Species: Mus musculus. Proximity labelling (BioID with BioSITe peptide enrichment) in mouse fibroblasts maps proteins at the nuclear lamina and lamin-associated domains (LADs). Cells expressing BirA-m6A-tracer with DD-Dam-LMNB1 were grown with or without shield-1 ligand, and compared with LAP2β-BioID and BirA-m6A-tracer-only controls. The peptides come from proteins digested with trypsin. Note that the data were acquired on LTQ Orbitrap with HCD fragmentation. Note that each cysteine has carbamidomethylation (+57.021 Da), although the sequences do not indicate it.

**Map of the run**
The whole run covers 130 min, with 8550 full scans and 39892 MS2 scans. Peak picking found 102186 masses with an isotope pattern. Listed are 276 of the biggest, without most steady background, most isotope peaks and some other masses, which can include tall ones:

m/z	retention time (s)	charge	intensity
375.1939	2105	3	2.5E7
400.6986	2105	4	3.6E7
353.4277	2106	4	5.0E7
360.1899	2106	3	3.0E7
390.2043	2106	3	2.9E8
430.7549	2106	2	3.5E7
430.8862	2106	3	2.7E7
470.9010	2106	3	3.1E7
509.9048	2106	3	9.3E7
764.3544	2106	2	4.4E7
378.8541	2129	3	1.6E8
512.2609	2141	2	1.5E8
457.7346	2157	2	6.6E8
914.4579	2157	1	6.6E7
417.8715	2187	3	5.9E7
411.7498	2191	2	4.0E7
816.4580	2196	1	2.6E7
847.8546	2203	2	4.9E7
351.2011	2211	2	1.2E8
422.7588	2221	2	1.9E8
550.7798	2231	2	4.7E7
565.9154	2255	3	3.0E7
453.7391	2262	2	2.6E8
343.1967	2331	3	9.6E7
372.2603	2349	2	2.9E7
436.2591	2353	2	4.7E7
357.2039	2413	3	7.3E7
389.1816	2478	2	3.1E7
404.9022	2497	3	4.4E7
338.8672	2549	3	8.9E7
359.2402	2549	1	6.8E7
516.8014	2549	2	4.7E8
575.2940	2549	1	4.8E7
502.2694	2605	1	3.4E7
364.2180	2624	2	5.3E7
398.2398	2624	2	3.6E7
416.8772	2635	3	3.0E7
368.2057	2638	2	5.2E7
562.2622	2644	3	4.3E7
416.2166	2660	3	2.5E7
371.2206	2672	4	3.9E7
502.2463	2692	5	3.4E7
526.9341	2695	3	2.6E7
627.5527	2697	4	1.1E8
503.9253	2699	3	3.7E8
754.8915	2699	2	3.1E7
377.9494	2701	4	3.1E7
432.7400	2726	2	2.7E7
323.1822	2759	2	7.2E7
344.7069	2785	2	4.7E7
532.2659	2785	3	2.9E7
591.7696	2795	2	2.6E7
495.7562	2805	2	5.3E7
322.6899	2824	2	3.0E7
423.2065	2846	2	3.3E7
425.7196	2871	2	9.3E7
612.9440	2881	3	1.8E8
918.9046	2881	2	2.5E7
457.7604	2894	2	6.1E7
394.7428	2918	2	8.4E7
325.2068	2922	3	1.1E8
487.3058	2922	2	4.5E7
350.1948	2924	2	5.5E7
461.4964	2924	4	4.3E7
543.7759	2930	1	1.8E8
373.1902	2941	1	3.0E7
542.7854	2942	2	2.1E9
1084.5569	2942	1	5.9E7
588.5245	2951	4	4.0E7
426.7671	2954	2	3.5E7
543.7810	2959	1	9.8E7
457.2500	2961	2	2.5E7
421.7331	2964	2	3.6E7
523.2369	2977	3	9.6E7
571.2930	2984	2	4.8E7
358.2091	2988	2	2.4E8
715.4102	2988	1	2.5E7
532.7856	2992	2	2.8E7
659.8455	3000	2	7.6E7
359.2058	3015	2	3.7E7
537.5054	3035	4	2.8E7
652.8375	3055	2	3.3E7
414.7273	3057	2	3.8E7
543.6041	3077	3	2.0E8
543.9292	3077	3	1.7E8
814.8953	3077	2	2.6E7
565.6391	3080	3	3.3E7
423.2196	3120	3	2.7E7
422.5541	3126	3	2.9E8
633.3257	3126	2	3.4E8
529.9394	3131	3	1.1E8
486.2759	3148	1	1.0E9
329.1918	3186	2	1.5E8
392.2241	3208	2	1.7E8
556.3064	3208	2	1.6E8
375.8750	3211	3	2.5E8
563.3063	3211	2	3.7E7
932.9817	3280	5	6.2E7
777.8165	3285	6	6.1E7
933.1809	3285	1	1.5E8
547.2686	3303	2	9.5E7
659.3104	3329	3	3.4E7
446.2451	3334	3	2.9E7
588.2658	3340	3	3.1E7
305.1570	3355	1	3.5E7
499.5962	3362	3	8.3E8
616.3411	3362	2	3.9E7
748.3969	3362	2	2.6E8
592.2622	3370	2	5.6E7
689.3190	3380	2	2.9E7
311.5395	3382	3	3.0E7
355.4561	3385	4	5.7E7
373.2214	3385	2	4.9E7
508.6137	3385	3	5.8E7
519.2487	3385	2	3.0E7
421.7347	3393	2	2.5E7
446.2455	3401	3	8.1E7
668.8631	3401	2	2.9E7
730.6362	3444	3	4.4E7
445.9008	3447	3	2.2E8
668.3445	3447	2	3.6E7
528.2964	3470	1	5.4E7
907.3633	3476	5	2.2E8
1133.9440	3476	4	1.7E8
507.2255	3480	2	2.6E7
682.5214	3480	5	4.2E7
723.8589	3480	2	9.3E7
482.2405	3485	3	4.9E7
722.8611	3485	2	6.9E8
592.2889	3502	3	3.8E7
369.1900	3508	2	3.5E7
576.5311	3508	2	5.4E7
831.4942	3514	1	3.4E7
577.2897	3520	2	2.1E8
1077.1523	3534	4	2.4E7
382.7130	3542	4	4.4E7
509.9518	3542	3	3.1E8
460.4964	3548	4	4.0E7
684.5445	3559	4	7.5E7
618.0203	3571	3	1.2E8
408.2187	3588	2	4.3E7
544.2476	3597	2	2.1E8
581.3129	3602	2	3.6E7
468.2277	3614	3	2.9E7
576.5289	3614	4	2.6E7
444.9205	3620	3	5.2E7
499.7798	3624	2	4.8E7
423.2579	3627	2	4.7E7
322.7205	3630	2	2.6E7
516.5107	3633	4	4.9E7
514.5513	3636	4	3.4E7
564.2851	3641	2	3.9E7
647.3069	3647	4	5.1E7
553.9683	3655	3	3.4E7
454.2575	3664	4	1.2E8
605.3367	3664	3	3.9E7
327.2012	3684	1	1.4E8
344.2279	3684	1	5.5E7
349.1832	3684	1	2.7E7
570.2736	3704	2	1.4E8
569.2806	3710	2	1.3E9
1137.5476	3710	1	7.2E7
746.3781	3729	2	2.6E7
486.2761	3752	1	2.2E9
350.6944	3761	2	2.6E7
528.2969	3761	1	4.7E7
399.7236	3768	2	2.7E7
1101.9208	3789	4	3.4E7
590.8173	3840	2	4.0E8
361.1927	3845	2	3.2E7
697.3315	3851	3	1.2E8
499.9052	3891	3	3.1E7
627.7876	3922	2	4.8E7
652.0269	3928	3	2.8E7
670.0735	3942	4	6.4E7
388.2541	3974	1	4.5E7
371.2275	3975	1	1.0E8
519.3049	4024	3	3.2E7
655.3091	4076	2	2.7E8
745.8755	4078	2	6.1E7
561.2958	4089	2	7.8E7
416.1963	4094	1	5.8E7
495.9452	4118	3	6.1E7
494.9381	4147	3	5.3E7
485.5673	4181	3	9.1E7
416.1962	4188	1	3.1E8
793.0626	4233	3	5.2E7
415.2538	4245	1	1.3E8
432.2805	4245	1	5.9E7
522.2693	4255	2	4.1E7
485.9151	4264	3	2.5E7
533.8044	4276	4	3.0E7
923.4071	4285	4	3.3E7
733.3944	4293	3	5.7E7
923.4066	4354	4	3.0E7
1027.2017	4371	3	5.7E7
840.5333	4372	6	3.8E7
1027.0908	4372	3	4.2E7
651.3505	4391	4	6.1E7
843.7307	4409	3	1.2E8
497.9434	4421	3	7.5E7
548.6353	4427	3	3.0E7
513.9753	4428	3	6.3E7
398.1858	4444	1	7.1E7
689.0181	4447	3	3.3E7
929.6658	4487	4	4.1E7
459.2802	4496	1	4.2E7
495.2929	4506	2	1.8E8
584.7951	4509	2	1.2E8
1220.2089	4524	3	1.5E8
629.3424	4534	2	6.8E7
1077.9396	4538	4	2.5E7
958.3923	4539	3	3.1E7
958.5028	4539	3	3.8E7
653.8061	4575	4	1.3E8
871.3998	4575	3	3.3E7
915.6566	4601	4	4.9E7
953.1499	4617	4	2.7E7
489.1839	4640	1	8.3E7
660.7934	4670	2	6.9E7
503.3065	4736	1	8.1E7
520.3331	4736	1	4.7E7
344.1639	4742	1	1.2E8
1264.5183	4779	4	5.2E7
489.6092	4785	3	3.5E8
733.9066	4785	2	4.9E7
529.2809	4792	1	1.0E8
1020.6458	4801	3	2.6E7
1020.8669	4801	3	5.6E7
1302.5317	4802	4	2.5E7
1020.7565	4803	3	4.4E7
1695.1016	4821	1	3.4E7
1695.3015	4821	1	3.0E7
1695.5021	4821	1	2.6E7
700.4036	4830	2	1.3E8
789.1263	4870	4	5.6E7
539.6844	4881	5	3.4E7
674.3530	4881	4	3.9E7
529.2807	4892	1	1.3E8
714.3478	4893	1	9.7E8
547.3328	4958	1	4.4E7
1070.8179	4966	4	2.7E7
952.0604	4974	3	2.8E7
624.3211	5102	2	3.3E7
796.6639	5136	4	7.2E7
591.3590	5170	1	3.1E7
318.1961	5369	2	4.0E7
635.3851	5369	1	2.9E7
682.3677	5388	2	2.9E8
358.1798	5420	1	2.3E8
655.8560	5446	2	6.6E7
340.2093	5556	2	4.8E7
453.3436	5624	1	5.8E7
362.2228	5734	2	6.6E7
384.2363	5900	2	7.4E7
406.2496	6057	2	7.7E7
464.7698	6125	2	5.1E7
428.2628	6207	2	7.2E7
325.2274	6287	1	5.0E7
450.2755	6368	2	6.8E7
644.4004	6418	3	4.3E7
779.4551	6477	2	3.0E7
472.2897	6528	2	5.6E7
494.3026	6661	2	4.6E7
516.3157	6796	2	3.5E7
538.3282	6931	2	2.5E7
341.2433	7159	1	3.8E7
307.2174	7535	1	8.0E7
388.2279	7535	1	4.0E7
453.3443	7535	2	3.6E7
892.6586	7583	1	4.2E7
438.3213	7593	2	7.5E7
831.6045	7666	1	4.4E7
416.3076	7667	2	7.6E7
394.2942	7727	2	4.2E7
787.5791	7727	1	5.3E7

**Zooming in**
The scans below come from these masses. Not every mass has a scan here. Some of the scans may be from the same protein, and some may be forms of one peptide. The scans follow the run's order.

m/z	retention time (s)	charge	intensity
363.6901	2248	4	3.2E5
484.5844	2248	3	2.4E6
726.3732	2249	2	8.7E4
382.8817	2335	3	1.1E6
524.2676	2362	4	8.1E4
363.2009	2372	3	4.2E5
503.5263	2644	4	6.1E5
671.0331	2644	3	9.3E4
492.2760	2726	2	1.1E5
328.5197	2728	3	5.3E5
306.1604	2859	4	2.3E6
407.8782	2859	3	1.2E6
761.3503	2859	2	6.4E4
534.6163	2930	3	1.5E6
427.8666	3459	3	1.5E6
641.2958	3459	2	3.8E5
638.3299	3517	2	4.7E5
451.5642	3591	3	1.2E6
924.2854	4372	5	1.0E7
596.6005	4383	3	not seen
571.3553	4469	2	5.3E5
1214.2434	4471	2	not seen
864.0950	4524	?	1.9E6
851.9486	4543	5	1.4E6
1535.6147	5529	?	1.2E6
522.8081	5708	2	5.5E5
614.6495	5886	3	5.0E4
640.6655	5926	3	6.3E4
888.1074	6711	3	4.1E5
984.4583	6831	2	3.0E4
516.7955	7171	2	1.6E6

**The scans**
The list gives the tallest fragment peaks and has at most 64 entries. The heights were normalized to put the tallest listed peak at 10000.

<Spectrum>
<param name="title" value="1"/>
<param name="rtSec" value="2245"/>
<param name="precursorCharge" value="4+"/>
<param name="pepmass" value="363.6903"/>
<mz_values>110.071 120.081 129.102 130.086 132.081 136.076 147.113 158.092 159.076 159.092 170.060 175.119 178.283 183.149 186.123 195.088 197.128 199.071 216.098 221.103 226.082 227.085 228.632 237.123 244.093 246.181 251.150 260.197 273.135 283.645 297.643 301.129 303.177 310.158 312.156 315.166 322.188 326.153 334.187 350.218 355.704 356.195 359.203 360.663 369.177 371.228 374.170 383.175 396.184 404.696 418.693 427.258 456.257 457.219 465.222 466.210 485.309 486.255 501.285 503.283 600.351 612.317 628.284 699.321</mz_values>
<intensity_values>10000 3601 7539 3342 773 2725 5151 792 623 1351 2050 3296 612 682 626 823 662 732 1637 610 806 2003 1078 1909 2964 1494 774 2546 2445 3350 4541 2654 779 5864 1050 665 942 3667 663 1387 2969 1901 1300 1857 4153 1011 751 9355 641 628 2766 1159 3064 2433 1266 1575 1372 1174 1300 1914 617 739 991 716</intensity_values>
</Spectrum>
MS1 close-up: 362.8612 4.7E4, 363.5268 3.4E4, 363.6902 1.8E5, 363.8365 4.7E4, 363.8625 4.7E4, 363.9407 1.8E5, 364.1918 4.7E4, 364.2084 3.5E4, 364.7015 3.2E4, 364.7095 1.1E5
Candidates:
- HYVGHGNAINELK (prob. 99%)
From: Polycomb protein EED (Eed, Q921E6)
Ions assigned:
ion	m/z
imm(H)	110.07
y1-H2O	129.10
y1-NH3	130.09
imm(Y)	136.08
y1	147.11
GH internal	195.09
NE-CO internal	216.10
NE-H2O internal	226.08
NE internal	244.09
y2	260.20
a2	273.14
b5++	297.64
b2	301.13
b6++	326.15
GNAI internal	356.20
y3-H2O	371.23
b7-H2O++	374.17
b7++	383.18
b8++	418.69
b4	457.22
y4-NH3	486.26
y4	503.28

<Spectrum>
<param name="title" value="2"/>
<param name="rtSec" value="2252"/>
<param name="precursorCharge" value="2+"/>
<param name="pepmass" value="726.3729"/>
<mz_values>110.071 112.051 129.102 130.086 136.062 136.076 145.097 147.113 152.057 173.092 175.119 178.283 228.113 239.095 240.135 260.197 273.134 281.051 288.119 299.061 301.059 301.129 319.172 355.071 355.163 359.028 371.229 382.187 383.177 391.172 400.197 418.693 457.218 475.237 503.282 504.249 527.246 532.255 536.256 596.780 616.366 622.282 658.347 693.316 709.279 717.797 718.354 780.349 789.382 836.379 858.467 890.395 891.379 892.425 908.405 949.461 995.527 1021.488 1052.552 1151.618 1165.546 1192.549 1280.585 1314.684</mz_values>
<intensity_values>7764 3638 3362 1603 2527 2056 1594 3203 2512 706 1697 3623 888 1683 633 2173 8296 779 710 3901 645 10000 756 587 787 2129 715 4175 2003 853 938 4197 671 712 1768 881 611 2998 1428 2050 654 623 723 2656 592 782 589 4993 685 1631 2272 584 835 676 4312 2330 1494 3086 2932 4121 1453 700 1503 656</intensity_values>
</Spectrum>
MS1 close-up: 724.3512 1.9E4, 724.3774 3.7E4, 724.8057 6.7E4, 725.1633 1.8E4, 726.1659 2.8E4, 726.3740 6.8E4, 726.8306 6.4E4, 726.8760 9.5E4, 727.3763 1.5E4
The same neutral mass as scan 1, at another charge and at about the same time. Recurring here: that scan's b2, b4, b7++, b8++, y1, y2 and y4.
Candidates:
- HYVGHGNAINELK (prob. 99%)
From: Polycomb protein EED (Eed, Q921E6)
Ions assigned:
ion	m/z
imm(H)	110.07
y1-H2O	129.10
y1-NH3	130.09
imm(Y)	136.08
y1	147.11
y2	260.20
a2	273.13
b2	301.13
y3-H2O	371.23
b3-H2O	382.19
b7++	383.18
b3	400.20
b8++	418.69
b4	457.22
b9++	475.24
y4	503.28
b10++	532.26
b11++	596.78
y5	616.37
b8	836.38
y8	858.47
b9	949.46
y9	995.53
y10	1052.55
y11	1151.62
b11	1192.55
y12	1314.68
Another precursor seems to contribute: TADGSLQSASSEGSR, 2+, precursor 726.83. Ions: b2 173.09, y1 175.12, b3 288.12, y3 319.17, y6 622.28, y7 693.32, y8 780.35, y9 908.41, y10 1021.49, y12 1165.55

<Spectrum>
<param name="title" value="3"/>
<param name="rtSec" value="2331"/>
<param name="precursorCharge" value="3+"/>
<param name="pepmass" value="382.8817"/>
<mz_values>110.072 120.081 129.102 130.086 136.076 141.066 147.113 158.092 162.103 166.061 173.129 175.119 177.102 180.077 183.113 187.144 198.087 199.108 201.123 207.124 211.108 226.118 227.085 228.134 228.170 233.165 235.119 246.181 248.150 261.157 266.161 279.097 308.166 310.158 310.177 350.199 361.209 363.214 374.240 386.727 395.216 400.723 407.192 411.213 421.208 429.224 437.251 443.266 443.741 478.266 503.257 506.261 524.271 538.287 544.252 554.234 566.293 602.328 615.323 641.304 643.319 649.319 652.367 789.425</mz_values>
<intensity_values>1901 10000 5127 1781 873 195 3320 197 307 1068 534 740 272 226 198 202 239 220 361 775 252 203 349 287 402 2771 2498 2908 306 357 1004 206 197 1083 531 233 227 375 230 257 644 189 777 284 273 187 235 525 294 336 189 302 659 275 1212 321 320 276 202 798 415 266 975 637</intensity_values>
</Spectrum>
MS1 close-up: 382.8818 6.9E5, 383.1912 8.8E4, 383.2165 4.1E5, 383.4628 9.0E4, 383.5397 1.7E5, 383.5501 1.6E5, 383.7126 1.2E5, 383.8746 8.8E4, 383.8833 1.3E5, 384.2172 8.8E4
Candidates:
- FLPHKYDVK (prob. 99%)
From: Tyrosine-protein kinase BAZ1B (Baz1b, Q9Z277)
Ions assigned:
ion	m/z
imm(H)	110.07
imm(F)	120.08
y1-H2O	129.10
y1-NH3	130.09
imm(Y)	136.08
y1	147.11
PH-CO internal	207.12
y2-H2O	228.17
a2	233.17
PH internal	235.12
y2	246.18
b2	261.16
HK internal	266.16
YD internal	279.10
y3	361.21
PHK internal	363.21
y6++	395.22
KYD internal	407.19
HKY internal	429.22
y7++	443.74
y4-H2O	506.26
y4	524.27
HKYD internal	544.25
PHKYD internal	641.30
y5	652.37
y6	789.43

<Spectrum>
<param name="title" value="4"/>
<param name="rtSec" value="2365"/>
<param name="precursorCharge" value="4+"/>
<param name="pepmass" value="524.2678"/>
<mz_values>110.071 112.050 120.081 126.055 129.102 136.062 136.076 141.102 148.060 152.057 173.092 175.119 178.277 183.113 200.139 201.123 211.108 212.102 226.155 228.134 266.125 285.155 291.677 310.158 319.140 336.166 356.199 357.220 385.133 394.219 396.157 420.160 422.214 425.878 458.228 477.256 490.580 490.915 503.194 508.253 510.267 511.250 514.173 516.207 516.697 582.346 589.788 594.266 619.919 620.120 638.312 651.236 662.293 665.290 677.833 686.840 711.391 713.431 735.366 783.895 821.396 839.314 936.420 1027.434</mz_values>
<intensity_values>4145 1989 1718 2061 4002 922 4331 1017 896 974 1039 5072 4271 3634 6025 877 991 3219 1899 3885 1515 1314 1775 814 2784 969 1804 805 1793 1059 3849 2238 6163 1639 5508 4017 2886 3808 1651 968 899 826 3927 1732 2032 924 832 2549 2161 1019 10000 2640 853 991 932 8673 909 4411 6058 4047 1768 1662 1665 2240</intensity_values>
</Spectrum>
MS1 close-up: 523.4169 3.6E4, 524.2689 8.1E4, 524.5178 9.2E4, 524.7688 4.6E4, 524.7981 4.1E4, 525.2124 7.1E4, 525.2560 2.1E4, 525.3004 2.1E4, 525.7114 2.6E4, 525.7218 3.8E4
Candidates:
- NLGTAAPPPPGSHADEPGRPR (prob. 99%)
From: Ribosomal oxygenase 1 (Riox1, Q9JJF3)
Ions assigned:
ion	m/z
imm(H)	110.07
TA internal	173.09
y1	175.12
a2	200.14
b2-NH3	211.11
b2	228.13
b3	285.16
y5++	291.68
y6++	356.20
y12+++	425.88
y13+++	458.23
y14+++	490.58
y14+++ M+1	490.92
b6-H2O	510.27
b6-NH3	511.25
y5	582.35
y11++	589.79
y12++	638.31
y13-H2O++	677.83
y13++	686.84
y6	711.39
y14++	735.37
y15++	783.90

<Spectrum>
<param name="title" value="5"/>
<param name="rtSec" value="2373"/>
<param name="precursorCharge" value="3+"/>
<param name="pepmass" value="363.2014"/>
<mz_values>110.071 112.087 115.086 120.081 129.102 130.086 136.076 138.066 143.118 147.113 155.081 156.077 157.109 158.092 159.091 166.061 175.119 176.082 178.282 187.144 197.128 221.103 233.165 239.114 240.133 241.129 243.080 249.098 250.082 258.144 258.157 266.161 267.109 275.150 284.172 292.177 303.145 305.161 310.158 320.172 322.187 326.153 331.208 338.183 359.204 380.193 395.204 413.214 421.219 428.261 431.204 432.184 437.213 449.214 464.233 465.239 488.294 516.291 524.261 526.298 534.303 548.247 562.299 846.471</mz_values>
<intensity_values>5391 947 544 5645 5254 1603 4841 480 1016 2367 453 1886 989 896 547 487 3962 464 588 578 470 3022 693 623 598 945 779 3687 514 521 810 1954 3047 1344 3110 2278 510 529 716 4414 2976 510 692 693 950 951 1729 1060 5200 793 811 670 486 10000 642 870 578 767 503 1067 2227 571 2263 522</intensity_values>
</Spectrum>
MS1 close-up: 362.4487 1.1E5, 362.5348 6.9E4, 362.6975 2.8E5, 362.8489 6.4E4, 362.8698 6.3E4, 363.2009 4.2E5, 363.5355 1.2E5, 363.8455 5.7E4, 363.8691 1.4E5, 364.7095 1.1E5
Candidates:
- RYELLEHK (prob. 99%)
From: Tyrosine-protein kinase BAZ1B (Baz1b, Q9Z277)
Ions assigned:
ion	m/z
imm(H)	110.07
imm(R-NH3)	112.09
y1-H2O	129.10
y1-NH3	130.09
imm(Y)	136.08
y1	147.11
EH-CO internal	239.11
EH-H2O internal	249.10
y2-H2O	266.16
EH internal	267.11
y2	284.17
a2	292.18
b2-NH3	303.15
b2	320.17
LEH internal	380.19
y3-H2O	395.20
y3	413.21
a3	421.22
b3-H2O	431.20
b3-NH3	432.18
b3	449.21
y4	526.30
a4	534.30
b4	562.30

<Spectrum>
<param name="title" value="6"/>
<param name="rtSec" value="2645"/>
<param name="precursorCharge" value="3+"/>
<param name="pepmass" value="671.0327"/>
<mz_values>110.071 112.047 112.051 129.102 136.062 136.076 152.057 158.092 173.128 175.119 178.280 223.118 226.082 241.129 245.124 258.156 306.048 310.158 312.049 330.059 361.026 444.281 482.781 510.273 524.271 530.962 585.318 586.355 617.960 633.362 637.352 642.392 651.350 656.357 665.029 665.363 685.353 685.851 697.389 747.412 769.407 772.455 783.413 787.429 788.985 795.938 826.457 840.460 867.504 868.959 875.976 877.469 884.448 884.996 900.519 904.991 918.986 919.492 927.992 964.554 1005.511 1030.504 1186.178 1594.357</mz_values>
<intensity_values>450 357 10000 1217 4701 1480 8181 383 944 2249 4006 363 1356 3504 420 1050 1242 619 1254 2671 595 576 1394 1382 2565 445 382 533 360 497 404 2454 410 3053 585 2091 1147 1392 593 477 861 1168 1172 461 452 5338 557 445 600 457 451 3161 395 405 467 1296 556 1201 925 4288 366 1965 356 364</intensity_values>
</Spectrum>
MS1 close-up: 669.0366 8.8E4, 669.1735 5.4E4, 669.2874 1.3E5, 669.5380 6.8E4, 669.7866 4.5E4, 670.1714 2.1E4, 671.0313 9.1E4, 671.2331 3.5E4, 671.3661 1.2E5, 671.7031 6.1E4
Candidates:
- TRYPTQSGRPPQPVLASR (prob. 99%)
From: ATP-dependent RNA helicase DDX24 (Ddx24, Q9ESV0)
Ions assigned:
ion	m/z
imm(Y)	136.08
y1-NH3	158.09
y1	175.12
b2-NH3	241.13
y2-NH3	245.12
b2	258.16
y9++	482.78
b9++	524.27
y15+++	530.96
y16+++	585.32
y17+++	637.35
y6	642.39
precursor-H2O+++	665.03
precursor-NH3+++	665.36
b12++	685.35
b12++ M+1	685.85
y14++	747.41
b14++	783.41
y15-NH3++	787.43
y15++	795.94
y8	867.50
y16-NH3++	868.96
y16++	877.47
b17++	918.99
b17++ M+1	919.49
y9	964.55
b9-NH3	1030.50

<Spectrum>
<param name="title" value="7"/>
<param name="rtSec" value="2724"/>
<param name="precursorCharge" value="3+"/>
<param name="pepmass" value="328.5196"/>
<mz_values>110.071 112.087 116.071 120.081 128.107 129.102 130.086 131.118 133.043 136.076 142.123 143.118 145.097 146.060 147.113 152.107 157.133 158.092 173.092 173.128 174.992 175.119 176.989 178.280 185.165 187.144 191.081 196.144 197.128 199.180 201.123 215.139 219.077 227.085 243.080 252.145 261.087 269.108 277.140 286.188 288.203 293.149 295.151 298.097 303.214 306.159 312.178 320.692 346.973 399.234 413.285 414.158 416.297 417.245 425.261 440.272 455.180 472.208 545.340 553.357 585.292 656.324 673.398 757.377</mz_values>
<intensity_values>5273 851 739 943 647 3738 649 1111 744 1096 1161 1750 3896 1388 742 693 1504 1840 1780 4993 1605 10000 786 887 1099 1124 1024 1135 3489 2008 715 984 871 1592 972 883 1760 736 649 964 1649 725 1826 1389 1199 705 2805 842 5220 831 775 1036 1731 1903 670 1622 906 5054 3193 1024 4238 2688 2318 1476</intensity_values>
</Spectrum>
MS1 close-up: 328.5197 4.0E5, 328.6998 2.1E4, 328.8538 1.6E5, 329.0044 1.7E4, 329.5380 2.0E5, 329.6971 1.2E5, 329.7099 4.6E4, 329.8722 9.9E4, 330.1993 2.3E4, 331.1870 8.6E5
Candidates:
- ILTALCHR (prob. 99%)
From: Tyrosine-protein kinase BAZ1B (Baz1b, Q9Z277)
Ions assigned:
ion	m/z
imm(H)	110.07
imm(R-NH3)	112.09
imm(C(cam))	133.04
y1-NH3	158.09
y1	175.12
a2	199.18
y4++	293.15
y2-NH3	295.15
y2	312.18
y3-NH3	455.18
y3	472.21
y4	585.29
y5	656.32
y6	757.38

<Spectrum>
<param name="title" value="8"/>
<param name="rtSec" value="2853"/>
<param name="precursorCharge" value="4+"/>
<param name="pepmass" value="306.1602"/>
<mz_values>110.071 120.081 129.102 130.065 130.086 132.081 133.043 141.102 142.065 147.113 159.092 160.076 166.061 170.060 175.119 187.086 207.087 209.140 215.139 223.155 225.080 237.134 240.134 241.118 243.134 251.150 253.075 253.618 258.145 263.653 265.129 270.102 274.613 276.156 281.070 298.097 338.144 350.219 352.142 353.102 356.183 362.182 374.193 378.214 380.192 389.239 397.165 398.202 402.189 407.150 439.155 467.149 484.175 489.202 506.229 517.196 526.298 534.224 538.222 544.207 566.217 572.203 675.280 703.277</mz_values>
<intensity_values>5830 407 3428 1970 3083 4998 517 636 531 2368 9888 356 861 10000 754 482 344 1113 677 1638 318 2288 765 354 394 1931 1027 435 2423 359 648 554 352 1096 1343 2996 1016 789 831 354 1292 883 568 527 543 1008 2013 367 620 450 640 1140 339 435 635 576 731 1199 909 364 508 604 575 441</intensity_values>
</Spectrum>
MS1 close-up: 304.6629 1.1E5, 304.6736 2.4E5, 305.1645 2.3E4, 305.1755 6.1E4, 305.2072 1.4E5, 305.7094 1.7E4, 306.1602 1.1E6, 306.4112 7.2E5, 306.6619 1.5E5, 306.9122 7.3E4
Candidates:
- LWCHVHLEK (prob. 98%)
From: Tyrosine-protein kinase BAZ1B (Baz1b, Q9Z277)
Ions assigned:
ion	m/z
imm(H)	110.07
y1-H2O	129.10
y1-NH3	130.09
imm(C(cam))	133.04
y1	147.11
imm(W)	159.09
y2-H2O	258.15
y4++	263.65
y2	276.16
VHL internal	350.22
HLE-H2O internal	362.18
HVH internal	374.19
HLE internal	380.19
y3	389.24
CHV internal	397.17
WCH internal	484.18
y4	526.30
CHVH internal	534.22

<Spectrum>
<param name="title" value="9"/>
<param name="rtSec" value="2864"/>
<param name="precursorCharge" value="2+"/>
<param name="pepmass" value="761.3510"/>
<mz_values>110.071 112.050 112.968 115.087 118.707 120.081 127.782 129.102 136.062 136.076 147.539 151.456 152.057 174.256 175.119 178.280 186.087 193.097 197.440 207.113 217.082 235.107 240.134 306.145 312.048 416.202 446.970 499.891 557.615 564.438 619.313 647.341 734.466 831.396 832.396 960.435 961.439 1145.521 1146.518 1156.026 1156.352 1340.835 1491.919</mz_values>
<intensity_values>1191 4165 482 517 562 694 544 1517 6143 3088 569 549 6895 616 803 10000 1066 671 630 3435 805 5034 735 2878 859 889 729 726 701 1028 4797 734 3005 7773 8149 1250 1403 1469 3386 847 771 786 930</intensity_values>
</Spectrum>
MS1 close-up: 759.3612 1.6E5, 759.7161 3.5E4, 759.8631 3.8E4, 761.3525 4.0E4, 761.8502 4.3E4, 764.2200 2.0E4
Candidates:
- SFAAGQEPDASAASGR (prob. 90%)
From: Sentrin-specific protease 7 (Senp7, Q8BUH8)
Ions assigned:
ion	m/z
imm(F)	120.08
y1	175.12
a2	207.11
b2	235.11
b3	306.15
y9++	416.20
y7	619.31
y9	831.40
y9 M+1	832.40
y10	960.44
y10 M+1	961.44
y12	1145.52

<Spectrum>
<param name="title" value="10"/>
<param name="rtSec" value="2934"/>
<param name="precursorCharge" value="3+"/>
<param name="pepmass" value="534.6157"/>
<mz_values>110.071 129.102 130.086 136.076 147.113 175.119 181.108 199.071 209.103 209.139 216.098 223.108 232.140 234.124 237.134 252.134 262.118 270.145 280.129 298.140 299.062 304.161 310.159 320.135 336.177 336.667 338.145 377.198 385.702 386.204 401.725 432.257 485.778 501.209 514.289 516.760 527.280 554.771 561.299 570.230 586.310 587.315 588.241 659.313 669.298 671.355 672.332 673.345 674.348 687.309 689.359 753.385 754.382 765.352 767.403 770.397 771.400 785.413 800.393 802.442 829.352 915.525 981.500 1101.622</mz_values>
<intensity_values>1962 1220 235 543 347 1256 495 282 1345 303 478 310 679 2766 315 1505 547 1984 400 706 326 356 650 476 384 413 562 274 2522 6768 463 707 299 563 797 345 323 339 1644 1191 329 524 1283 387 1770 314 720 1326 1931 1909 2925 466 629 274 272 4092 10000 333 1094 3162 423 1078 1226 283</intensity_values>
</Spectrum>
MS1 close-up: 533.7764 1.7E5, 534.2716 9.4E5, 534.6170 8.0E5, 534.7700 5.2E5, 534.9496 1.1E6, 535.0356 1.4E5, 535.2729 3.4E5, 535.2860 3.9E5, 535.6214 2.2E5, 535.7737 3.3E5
Candidates:
- HAEYSVILQEKER (prob. 99%)
From: PHD finger protein 10 (Phf10, Q9D8M7)
Ions assigned:
ion	m/z
imm(H)	110.07
imm(Y)	136.08
y1	175.12
a2	181.11
b2	209.10
y2	304.16
b3-H2O	320.14
y5-H2O++	336.18
y5-NH3++	336.67
b3	338.15
QEK internal	386.20
y6++	401.73
y3	432.26
b4	501.21
y4	561.30
b5-H2O	570.23
b5	588.24
a6	659.31
b6-H2O	669.30
y5-NH3	672.33
b6	687.31
y5	689.36
y6-NH3	785.41
b7	800.39
y6	802.44
y7	915.53
y9	1101.62

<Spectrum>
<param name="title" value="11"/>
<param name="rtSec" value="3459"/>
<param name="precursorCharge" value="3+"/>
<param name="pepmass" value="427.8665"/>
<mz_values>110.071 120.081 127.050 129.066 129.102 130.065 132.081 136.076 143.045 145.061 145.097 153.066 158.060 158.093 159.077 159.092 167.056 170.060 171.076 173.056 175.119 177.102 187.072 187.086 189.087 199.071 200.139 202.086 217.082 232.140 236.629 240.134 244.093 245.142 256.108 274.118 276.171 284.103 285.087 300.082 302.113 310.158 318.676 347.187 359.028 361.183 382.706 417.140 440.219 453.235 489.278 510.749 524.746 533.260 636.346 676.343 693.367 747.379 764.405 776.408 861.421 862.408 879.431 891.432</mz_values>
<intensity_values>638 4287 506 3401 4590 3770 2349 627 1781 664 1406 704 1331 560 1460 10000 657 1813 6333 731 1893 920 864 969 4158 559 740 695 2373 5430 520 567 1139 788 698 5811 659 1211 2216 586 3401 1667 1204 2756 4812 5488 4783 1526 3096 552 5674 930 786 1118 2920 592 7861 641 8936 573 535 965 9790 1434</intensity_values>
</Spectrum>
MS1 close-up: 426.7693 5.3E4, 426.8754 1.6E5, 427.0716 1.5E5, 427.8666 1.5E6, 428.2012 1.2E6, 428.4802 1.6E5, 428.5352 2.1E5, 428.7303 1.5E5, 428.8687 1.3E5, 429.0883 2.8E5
Candidates:
- TDWDAGFKEGR (prob. 99%)
From: Nuclear cap-binding protein subunit 2 (Ncbp2, Q9CQ49)
Ions assigned:
ion	m/z
imm(F)	120.08
AG internal	129.07
y1-NH3	158.09
DA-CO internal	159.08
imm(W)	159.09
y1	175.12
DA internal	187.07
a2	189.09
b2-H2O	199.07
b2	217.08
y2	232.14
y4-NH3++	236.63
DAG internal	244.09
y4++	245.14
DW-CO internal	274.12
FK internal	276.17
DW internal	302.11
y5++	318.68
y6++	347.19
y3	361.18
y7++	382.71
DWD internal	417.14
y8++	440.22
y4	489.28
y9-NH3++	524.75
y9++	533.26
y5	636.35
y6-NH3	676.34
y6	693.37
y7-NH3	747.38
y7	764.41
y8-H2O	861.42
y8-NH3	862.41
y8	879.43

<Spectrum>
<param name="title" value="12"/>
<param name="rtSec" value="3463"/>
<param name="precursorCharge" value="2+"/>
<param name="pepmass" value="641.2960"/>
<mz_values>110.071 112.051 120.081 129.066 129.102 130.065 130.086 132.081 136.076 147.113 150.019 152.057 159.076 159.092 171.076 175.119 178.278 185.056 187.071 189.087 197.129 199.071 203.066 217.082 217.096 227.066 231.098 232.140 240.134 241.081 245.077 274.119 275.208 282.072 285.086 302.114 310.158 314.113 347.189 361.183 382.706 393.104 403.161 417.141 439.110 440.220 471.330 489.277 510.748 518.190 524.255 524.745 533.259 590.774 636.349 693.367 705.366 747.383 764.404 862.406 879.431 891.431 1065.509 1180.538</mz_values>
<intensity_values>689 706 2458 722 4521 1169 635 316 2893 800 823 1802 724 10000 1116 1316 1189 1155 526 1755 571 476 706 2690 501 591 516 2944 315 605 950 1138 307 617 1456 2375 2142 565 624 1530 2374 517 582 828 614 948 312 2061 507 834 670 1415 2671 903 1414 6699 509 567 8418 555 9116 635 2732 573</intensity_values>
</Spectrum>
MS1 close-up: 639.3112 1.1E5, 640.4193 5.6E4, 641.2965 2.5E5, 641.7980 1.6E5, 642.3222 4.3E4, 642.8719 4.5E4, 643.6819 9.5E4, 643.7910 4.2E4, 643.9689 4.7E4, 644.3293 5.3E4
The same neutral mass as scan 11, in a different charge state and at about the same time. Recurring here: scan 11's y5, y6, y6++, y7, y7++, y8, y8++ and y9++.
Candidates:
- TDWDAGFKEGR (prob. 99%)
From: Nuclear cap-binding protein subunit 2 (Ncbp2, Q9CQ49)
Ions assigned:
ion	m/z
imm(F)	120.08
AG internal	129.07
DA-CO internal	159.08
imm(W)	159.09
y1	175.12
DA internal	187.07
a2	189.09
b2-H2O	199.07
b2	217.08
y2	232.14
DW-CO internal	274.12
DW internal	302.11
y6++	347.19
y3	361.18
y7++	382.71
b3	403.16
DWD internal	417.14
y8++	440.22
y4	489.28
b4	518.19
y9-H2O++	524.26
y9-NH3++	524.75
y9++	533.26
y10++	590.77
y5	636.35
y6	693.37
y7-NH3	747.38
y7	764.40
y8-NH3	862.41
y8	879.43
y9	1065.51
y10	1180.54

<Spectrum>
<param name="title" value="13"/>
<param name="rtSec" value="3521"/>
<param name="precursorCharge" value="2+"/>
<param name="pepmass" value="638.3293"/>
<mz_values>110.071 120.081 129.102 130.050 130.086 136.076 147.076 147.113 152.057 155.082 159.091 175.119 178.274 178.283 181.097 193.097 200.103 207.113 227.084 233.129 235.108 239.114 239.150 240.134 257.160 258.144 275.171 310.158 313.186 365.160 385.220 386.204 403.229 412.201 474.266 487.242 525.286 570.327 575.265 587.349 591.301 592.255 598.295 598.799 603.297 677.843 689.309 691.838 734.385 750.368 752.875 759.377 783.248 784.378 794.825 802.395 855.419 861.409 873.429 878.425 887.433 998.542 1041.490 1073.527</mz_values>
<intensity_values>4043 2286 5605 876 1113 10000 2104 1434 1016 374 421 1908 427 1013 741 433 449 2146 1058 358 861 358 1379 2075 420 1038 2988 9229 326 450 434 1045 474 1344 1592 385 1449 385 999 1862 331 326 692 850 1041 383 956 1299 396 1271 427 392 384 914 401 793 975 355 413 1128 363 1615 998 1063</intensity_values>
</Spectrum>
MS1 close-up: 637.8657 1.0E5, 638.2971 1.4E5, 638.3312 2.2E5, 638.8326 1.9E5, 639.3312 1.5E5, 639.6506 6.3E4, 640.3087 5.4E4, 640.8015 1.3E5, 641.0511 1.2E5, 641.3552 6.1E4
Candidates:
- GGYGK(bio)LAQKQ (prob. 90%)
From: Nuclear cap-binding protein subunit 2 (Ncbp2, Q9CQ49)
Ions assigned:
ion	m/z
y1-NH3	130.05
imm(Y)	136.08
y1	147.08
y2-H2O	257.16
y2-NH3	258.14
y2	275.17
LAQ internal	313.19
y3-H2O	385.22
y3-NH3	386.20
y3	403.23
y4	474.27
GK(bio)L internal	525.29
y5-NH3	570.33
YGK(bio) internal	575.27
y5	587.35
b5	689.31
b6-H2O	784.38
b6	802.40
b7-H2O	855.42
b7	873.43
y7	998.54

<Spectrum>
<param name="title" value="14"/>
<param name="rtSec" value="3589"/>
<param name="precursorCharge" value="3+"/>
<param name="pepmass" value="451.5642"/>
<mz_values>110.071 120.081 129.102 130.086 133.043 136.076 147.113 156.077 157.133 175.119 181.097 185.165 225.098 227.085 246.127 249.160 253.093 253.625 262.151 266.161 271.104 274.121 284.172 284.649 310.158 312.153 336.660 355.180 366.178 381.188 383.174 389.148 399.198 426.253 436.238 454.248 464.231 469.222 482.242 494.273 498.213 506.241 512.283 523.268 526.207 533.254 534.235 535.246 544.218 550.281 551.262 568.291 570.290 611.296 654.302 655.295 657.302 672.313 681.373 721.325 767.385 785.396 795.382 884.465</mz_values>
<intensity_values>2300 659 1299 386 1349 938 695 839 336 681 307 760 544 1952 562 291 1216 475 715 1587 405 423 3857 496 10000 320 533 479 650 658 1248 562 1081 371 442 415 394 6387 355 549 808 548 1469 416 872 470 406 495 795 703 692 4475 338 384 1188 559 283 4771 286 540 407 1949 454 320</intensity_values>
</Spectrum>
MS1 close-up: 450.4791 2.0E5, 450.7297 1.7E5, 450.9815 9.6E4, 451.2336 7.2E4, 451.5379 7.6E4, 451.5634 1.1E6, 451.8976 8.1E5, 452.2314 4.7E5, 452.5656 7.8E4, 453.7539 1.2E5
Candidates:
- NK(bio)VICLDHK (prob. 85%)
- something else (prob. 15%)
From: Sentrin-specific protease 7 (Senp7, Q8BUH8)
Ions assigned:
ion	m/z
imm(H)	110.07
y1-H2O	129.10
y1-NH3	130.09
imm(C(cam))	133.04
y1	147.11
DH-CO internal	225.10
IC-CO internal	246.13
DH internal	253.09
y2-H2O	266.16
IC internal	274.12
y2	284.17
b3++	284.65
y5++	336.66
LDH internal	366.18
y3-H2O	381.19
CLD internal	389.15
y3	399.20
K(bio)V-CO internal	426.25
K(bio)V internal	454.25
b2	469.22
y4-H2O	494.27
y4	512.28
CLDH internal	526.21
b3-H2O	550.28
b3-NH3	551.26
b3	568.29
y5-H2O	654.30
y5	672.31
b4	681.37
y6-H2O	767.39
y6	785.40
y7	884.47

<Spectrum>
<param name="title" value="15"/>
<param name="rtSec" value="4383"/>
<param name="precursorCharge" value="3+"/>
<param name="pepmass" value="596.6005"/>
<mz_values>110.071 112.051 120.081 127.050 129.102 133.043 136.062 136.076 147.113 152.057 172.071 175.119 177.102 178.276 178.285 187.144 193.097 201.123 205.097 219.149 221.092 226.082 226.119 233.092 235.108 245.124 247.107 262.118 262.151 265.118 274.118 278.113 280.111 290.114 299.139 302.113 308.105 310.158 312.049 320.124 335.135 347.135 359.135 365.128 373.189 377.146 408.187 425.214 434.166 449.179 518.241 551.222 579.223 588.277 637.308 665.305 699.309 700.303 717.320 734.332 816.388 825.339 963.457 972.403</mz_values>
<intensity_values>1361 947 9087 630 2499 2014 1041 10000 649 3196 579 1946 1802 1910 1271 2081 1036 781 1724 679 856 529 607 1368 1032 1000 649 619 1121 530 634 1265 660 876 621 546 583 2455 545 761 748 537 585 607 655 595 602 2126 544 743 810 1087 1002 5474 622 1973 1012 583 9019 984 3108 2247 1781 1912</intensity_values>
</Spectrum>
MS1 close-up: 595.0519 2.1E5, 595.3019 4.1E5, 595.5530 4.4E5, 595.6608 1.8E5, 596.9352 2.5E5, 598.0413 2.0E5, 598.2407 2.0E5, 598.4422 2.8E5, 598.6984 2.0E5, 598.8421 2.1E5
Candidates:
- KTACGFCFVEYYSR (prob. 99%)
From: Nuclear cap-binding protein subunit 2 (Ncbp2, Q9CQ49)
Ions assigned:
ion	m/z
imm(F)	120.08
imm(C(cam))	133.04
imm(Y)	136.08
y1	175.12
GF-CO internal	177.10
GF internal	205.10
y2-NH3	245.12
y2	262.15
FC-CO internal	280.11
FC internal	308.11
CGF internal	365.13
y3-NH3	408.19
y3	425.21
b5	518.24
y4	588.28
a6	637.31
b6	665.31
y5-H2O	699.31
y5	717.32
y6	816.39
b7	825.34
y7	963.46
b8	972.40

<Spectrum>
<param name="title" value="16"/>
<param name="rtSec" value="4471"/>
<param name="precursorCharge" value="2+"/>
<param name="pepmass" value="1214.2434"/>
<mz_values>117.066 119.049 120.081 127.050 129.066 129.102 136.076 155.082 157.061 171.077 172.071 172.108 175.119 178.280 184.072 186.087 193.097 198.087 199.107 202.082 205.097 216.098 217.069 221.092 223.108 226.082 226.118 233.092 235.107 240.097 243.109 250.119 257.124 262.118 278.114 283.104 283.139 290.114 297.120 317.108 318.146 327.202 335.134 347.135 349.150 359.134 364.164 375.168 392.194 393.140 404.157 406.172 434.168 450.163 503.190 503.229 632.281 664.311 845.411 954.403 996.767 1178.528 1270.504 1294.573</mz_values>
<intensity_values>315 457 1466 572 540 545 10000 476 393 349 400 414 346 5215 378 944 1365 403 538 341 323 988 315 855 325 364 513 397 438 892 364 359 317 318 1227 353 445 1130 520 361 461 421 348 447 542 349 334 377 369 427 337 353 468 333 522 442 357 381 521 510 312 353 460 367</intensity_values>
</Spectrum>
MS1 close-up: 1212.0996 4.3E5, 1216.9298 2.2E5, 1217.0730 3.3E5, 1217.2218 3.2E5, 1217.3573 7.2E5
Candidates: no peptide assigned

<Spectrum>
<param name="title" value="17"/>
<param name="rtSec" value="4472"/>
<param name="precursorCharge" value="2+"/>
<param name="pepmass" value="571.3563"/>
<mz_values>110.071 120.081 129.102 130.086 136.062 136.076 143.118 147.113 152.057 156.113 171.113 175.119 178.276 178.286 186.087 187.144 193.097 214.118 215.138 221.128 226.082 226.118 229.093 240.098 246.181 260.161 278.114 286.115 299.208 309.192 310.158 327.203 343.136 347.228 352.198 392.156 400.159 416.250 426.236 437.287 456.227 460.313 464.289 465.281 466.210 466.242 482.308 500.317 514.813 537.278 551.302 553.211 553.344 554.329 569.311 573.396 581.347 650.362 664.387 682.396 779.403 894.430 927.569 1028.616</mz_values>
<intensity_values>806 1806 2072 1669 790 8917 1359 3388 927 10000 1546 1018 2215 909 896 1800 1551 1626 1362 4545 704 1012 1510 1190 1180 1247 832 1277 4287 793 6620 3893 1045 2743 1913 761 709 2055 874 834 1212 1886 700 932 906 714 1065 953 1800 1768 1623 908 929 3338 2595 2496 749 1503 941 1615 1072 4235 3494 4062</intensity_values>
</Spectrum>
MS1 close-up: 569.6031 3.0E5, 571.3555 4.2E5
Candidates:
- ITK(bio)LLTVK (prob. 90%)
From: Sentrin-specific protease 7 (Senp7, Q8BUH8)
Ions assigned:
ion	m/z
y1-H2O	129.10
y1-NH3	130.09
y1	147.11
a2	187.14
b2	215.14
y2	246.18
y3	347.23
y4	460.31
y6++	464.29
y7++	514.81
b3-H2O	551.30
b3	569.31
y5	573.40
K(bio)LL internal	581.35
b4-H2O	664.39
b4	682.40
y6	927.57
y7	1028.62

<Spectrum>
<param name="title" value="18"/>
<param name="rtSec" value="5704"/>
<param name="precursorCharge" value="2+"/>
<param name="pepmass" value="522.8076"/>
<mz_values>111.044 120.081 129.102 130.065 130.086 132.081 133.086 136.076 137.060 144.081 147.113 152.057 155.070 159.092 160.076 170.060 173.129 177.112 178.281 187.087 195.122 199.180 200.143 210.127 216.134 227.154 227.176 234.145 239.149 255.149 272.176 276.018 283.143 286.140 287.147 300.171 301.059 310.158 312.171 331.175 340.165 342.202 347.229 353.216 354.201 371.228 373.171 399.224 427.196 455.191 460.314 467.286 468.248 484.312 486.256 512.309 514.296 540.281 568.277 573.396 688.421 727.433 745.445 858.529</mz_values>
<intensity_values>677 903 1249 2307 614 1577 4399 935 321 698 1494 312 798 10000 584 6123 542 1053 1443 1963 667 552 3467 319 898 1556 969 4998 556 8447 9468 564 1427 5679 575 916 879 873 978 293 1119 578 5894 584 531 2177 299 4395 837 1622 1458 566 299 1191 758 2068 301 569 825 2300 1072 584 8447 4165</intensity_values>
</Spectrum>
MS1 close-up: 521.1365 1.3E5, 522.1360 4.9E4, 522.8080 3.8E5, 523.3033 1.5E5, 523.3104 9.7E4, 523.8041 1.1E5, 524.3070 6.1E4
Candidates:
- WLGDLILSK (prob. 99%)
From: Polycomb protein EED (Eed, Q921E6)
Ions assigned:
ion	m/z
y1-H2O	129.10
y1-NH3	130.09
y1	147.11
imm(W)	159.09
LI-CO internal	199.18
y2-H2O	216.13
LI internal	227.18
y2	234.15
a2	272.18
LGD internal	286.14
b2	300.17
DLI internal	342.20
y3	347.23
LGDL internal	399.22
y4	460.31
precursor-NH3++	514.30
y5	573.40
y6	688.42
y7-H2O	727.43
y7	745.45
y8	858.53

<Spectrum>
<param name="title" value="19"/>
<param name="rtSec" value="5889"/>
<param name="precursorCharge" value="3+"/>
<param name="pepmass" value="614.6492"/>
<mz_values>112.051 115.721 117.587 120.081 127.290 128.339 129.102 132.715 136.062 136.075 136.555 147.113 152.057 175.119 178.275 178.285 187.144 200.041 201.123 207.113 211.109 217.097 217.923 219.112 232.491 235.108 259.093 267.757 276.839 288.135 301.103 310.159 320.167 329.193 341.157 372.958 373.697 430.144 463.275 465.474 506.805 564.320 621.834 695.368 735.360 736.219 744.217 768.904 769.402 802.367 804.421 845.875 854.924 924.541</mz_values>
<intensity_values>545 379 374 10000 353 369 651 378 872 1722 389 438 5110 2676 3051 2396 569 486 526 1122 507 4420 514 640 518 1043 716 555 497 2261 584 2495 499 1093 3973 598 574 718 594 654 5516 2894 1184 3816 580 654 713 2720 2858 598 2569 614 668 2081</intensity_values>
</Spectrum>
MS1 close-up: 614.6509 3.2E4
Candidates:
- FSAFFDDAPVFRIPGR (prob. 99%)
From: Pre-mRNA-splicing factor ATP-dependent RNA helicase DHX16 (Dhx16, Q921Y1)
Ions assigned:
ion	m/z
imm(F)	120.08
y1	175.12
a2	207.11
b2-H2O	217.10
AF internal	219.11
b2	235.11
b3-H2O	288.14
y3	329.19
y9++	506.81
y10++	564.32
y11++	621.83
y12++	695.37
y13++	768.90
y13++ M+1	769.40
y14++	804.42
y8-NH3	924.54

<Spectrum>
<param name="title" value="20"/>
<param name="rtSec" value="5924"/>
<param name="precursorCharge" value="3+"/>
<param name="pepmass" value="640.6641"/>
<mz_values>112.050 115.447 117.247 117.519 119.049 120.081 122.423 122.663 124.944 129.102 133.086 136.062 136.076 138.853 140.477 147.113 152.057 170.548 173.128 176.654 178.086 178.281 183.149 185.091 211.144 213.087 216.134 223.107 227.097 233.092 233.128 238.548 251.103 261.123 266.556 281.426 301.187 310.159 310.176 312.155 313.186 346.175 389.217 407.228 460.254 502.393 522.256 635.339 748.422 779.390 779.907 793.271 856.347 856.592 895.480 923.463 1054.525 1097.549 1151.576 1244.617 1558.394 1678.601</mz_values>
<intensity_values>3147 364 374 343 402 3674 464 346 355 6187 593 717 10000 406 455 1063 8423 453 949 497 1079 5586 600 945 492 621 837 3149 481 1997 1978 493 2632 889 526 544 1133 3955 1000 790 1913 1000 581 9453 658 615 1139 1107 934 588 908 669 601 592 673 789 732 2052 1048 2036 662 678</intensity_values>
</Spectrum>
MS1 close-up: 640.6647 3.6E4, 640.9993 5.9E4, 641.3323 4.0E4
Candidates:
- YSLPSKFSDFLLDPYK (prob. 99%)
From: Tyrosine-protein kinase BAZ1B (Baz1b, Q9Z277)
Ions assigned:
ion	m/z
imm(F)	120.08
y1-H2O	129.10
imm(Y)	136.08
y1	147.11
LP-CO internal	183.15
PS internal	185.09
LP internal	211.14
DP internal	213.09
SK internal	216.13
a2	223.11
b2-H2O	233.09
PY-CO internal	233.13
b2	251.10
PY internal	261.12
y2	310.18
PSK internal	313.19
b3-H2O	346.18
y3-H2O	389.22
y3	407.23
PSKF internal	460.25
y4	522.26
y5	635.34
y6	748.42
y9	1097.55
y10	1244.62

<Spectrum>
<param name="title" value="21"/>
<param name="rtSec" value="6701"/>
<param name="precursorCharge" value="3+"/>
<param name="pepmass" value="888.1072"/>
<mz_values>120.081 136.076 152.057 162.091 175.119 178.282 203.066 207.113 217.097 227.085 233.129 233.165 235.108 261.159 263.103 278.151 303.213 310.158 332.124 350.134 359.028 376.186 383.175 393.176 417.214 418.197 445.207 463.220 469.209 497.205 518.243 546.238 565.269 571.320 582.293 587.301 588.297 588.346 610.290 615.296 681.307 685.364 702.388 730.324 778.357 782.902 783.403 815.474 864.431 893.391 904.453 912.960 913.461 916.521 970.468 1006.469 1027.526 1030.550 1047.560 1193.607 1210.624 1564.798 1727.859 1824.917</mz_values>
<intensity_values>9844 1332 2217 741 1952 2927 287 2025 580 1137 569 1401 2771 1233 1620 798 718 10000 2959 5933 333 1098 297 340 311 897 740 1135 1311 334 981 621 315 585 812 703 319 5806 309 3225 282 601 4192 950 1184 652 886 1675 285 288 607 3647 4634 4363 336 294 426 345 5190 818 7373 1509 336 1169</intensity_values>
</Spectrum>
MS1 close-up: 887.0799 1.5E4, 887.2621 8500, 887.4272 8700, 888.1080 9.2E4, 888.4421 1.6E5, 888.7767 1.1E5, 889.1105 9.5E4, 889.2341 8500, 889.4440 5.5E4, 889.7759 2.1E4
Candidates:
- FSDFLLDPYK(bio)YMTLNPSTKR (prob. 90%)
From: Tyrosine-protein kinase BAZ1B (Baz1b, Q9Z277)
Ions assigned:
ion	m/z
imm(F)	120.08
imm(Y)	136.08
y1	175.12
SD internal	203.07
a2	207.11
b2-H2O	217.10
FL-CO internal	233.17
b2	235.11
FL internal	261.16
DF internal	263.10
y2	303.21
b3-H2O	332.12
b3	350.13
DFL internal	376.19
SDFL internal	463.22
a4	469.21
b4	497.21
YK(bio) internal	518.24
y5-NH3	571.32
a5	582.29
y5	588.35
b5	610.29
PYK(bio) internal	615.30
YK(bio)Y internal	681.31
y6-NH3	685.36
y6	702.39
DPYK(bio) internal	730.32
PYK(bio)Y internal	778.36
y11++	782.90
y11++ M+1	783.40
y7	815.47
y12++	864.43
y13-NH3++	904.45
y13++	912.96
y13++ M+1	913.46
y8	916.52
y14++	970.47
y9	1047.56
y10-NH3	1193.61
y10	1210.62
y11	1564.80
y12	1727.86
y13	1824.92

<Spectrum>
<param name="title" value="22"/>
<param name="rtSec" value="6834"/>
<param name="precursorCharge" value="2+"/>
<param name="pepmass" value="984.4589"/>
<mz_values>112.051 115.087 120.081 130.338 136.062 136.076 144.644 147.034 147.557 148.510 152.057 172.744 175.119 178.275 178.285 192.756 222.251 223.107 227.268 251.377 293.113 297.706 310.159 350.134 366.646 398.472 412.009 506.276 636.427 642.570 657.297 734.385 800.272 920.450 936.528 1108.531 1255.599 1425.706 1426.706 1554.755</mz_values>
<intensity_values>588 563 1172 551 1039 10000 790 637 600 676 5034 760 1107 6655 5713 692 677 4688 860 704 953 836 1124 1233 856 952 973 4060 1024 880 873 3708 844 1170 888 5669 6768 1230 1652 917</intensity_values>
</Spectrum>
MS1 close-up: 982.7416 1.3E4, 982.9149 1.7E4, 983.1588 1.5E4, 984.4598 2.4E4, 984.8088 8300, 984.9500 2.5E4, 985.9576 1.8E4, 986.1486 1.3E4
Candidates:
- SYYEGLFSTADLDSMLR (prob. 99%)
From: Ribosomal oxygenase 1 (Riox1, Q9JJF3)
Ions assigned:
ion	m/z
imm(F)	120.08
imm(Y)	136.08
y1	175.12
a2	223.11
YE internal	293.11
YEG internal	350.13
y4	506.28
y6	734.39
y8	920.45
y10	1108.53
y11	1255.60
y13	1425.71
y13 M+1	1426.71
y14	1554.76

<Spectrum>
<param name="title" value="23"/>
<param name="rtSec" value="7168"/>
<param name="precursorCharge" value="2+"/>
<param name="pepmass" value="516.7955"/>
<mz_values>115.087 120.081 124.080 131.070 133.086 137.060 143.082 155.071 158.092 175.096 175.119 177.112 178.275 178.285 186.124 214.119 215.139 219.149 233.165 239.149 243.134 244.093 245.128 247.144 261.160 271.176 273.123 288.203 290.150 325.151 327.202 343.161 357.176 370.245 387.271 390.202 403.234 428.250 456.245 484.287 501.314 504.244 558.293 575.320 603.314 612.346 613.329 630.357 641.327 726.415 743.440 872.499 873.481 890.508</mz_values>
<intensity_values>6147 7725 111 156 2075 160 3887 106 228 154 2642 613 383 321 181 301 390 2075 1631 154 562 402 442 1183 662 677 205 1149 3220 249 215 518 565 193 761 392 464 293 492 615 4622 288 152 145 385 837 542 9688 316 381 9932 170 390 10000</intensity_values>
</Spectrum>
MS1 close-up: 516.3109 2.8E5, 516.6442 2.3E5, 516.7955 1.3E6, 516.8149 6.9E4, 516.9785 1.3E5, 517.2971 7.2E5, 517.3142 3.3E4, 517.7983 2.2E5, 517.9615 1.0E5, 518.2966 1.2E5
Candidates: no reliable match

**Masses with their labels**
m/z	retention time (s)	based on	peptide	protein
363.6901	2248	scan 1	HYVGHGNAINELK	Eed
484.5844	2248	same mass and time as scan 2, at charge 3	HYVGHGNAINELK	Eed
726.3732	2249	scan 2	HYVGHGNAINELK	Eed
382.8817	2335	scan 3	FLPHKYDVK	Baz1b
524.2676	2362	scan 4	NLGTAAPPPPGSHADEPGRPR	Riox1
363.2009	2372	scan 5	RYELLEHK	Baz1b
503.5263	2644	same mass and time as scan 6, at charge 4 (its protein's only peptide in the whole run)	TRYPTQSGRPPQPVLASR	Ddx24 (rests on one peptide)
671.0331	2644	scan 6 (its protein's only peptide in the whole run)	TRYPTQSGRPPQPVLASR	Ddx24 (rests on one peptide)
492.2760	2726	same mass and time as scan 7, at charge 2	ILTALCHR	Baz1b
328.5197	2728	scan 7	ILTALCHR	Baz1b
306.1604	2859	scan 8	LWCHVHLEK	Baz1b
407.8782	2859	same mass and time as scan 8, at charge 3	LWCHVHLEK	Baz1b
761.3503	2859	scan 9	SFAAGQEPDASAASGR	Senp7
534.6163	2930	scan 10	HAEYSVILQEKER	Phf10
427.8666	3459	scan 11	TDWDAGFKEGR	Ncbp2
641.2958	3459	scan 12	TDWDAGFKEGR	Ncbp2
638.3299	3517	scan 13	GGYGK(bio)LAQKQ	Ncbp2
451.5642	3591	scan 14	NK(bio)VICLDHK	Senp7
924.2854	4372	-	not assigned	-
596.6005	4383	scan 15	KTACGFCFVEYYSR	Ncbp2
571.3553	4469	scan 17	ITK(bio)LLTVK	Senp7
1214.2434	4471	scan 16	not assigned	-
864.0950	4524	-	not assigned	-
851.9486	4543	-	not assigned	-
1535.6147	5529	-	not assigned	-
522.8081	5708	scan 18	WLGDLILSK	Eed
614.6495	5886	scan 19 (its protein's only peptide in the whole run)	FSAFFDDAPVFRIPGR	Dhx16 (rests on one peptide)
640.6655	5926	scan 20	YSLPSKFSDFLLDPYK	Baz1b
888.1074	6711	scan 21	FSDFLLDPYK(bio)YMTLNPSTKR	Baz1b
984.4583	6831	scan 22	SYYEGLFSTADLDSMLR	Riox1
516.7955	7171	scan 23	not assigned	-

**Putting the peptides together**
- Scans 1, 2 and 18: 2 peptides of Polycomb protein EED (Eed, Q921E6). These scans cover residues 185-197 and 314-322 of its 441 residues.
- Scans 3, 5, 7, 8, 20 and 21: 6 peptides of Tyrosine-protein kinase BAZ1B (Baz1b, Q9Z277). These scans cover residues 217-225, 282-307, 336-344, 526-533 and 749-756 of its 1479 residues.
- Scans 4 and 22: 2 peptides of Ribosomal oxygenase 1 (Riox1, Q9JJF3). These scans cover residues 123-143 and 198-214 of its 603 residues.
- Scans 9, 14 and 17: 3 peptides of Sentrin-specific protease 7 (Senp7, Q8BUH8). These scans cover residues 32-39, 65-73 and 363-378 of its 1037 residues.
- Scans 11, 12, 13 and 15: 3 peptides of Nuclear cap-binding protein subunit 2 (Ncbp2, Q9CQ49). These scans cover residues 78-91, 113-123 and 147-156 of its 156 residues.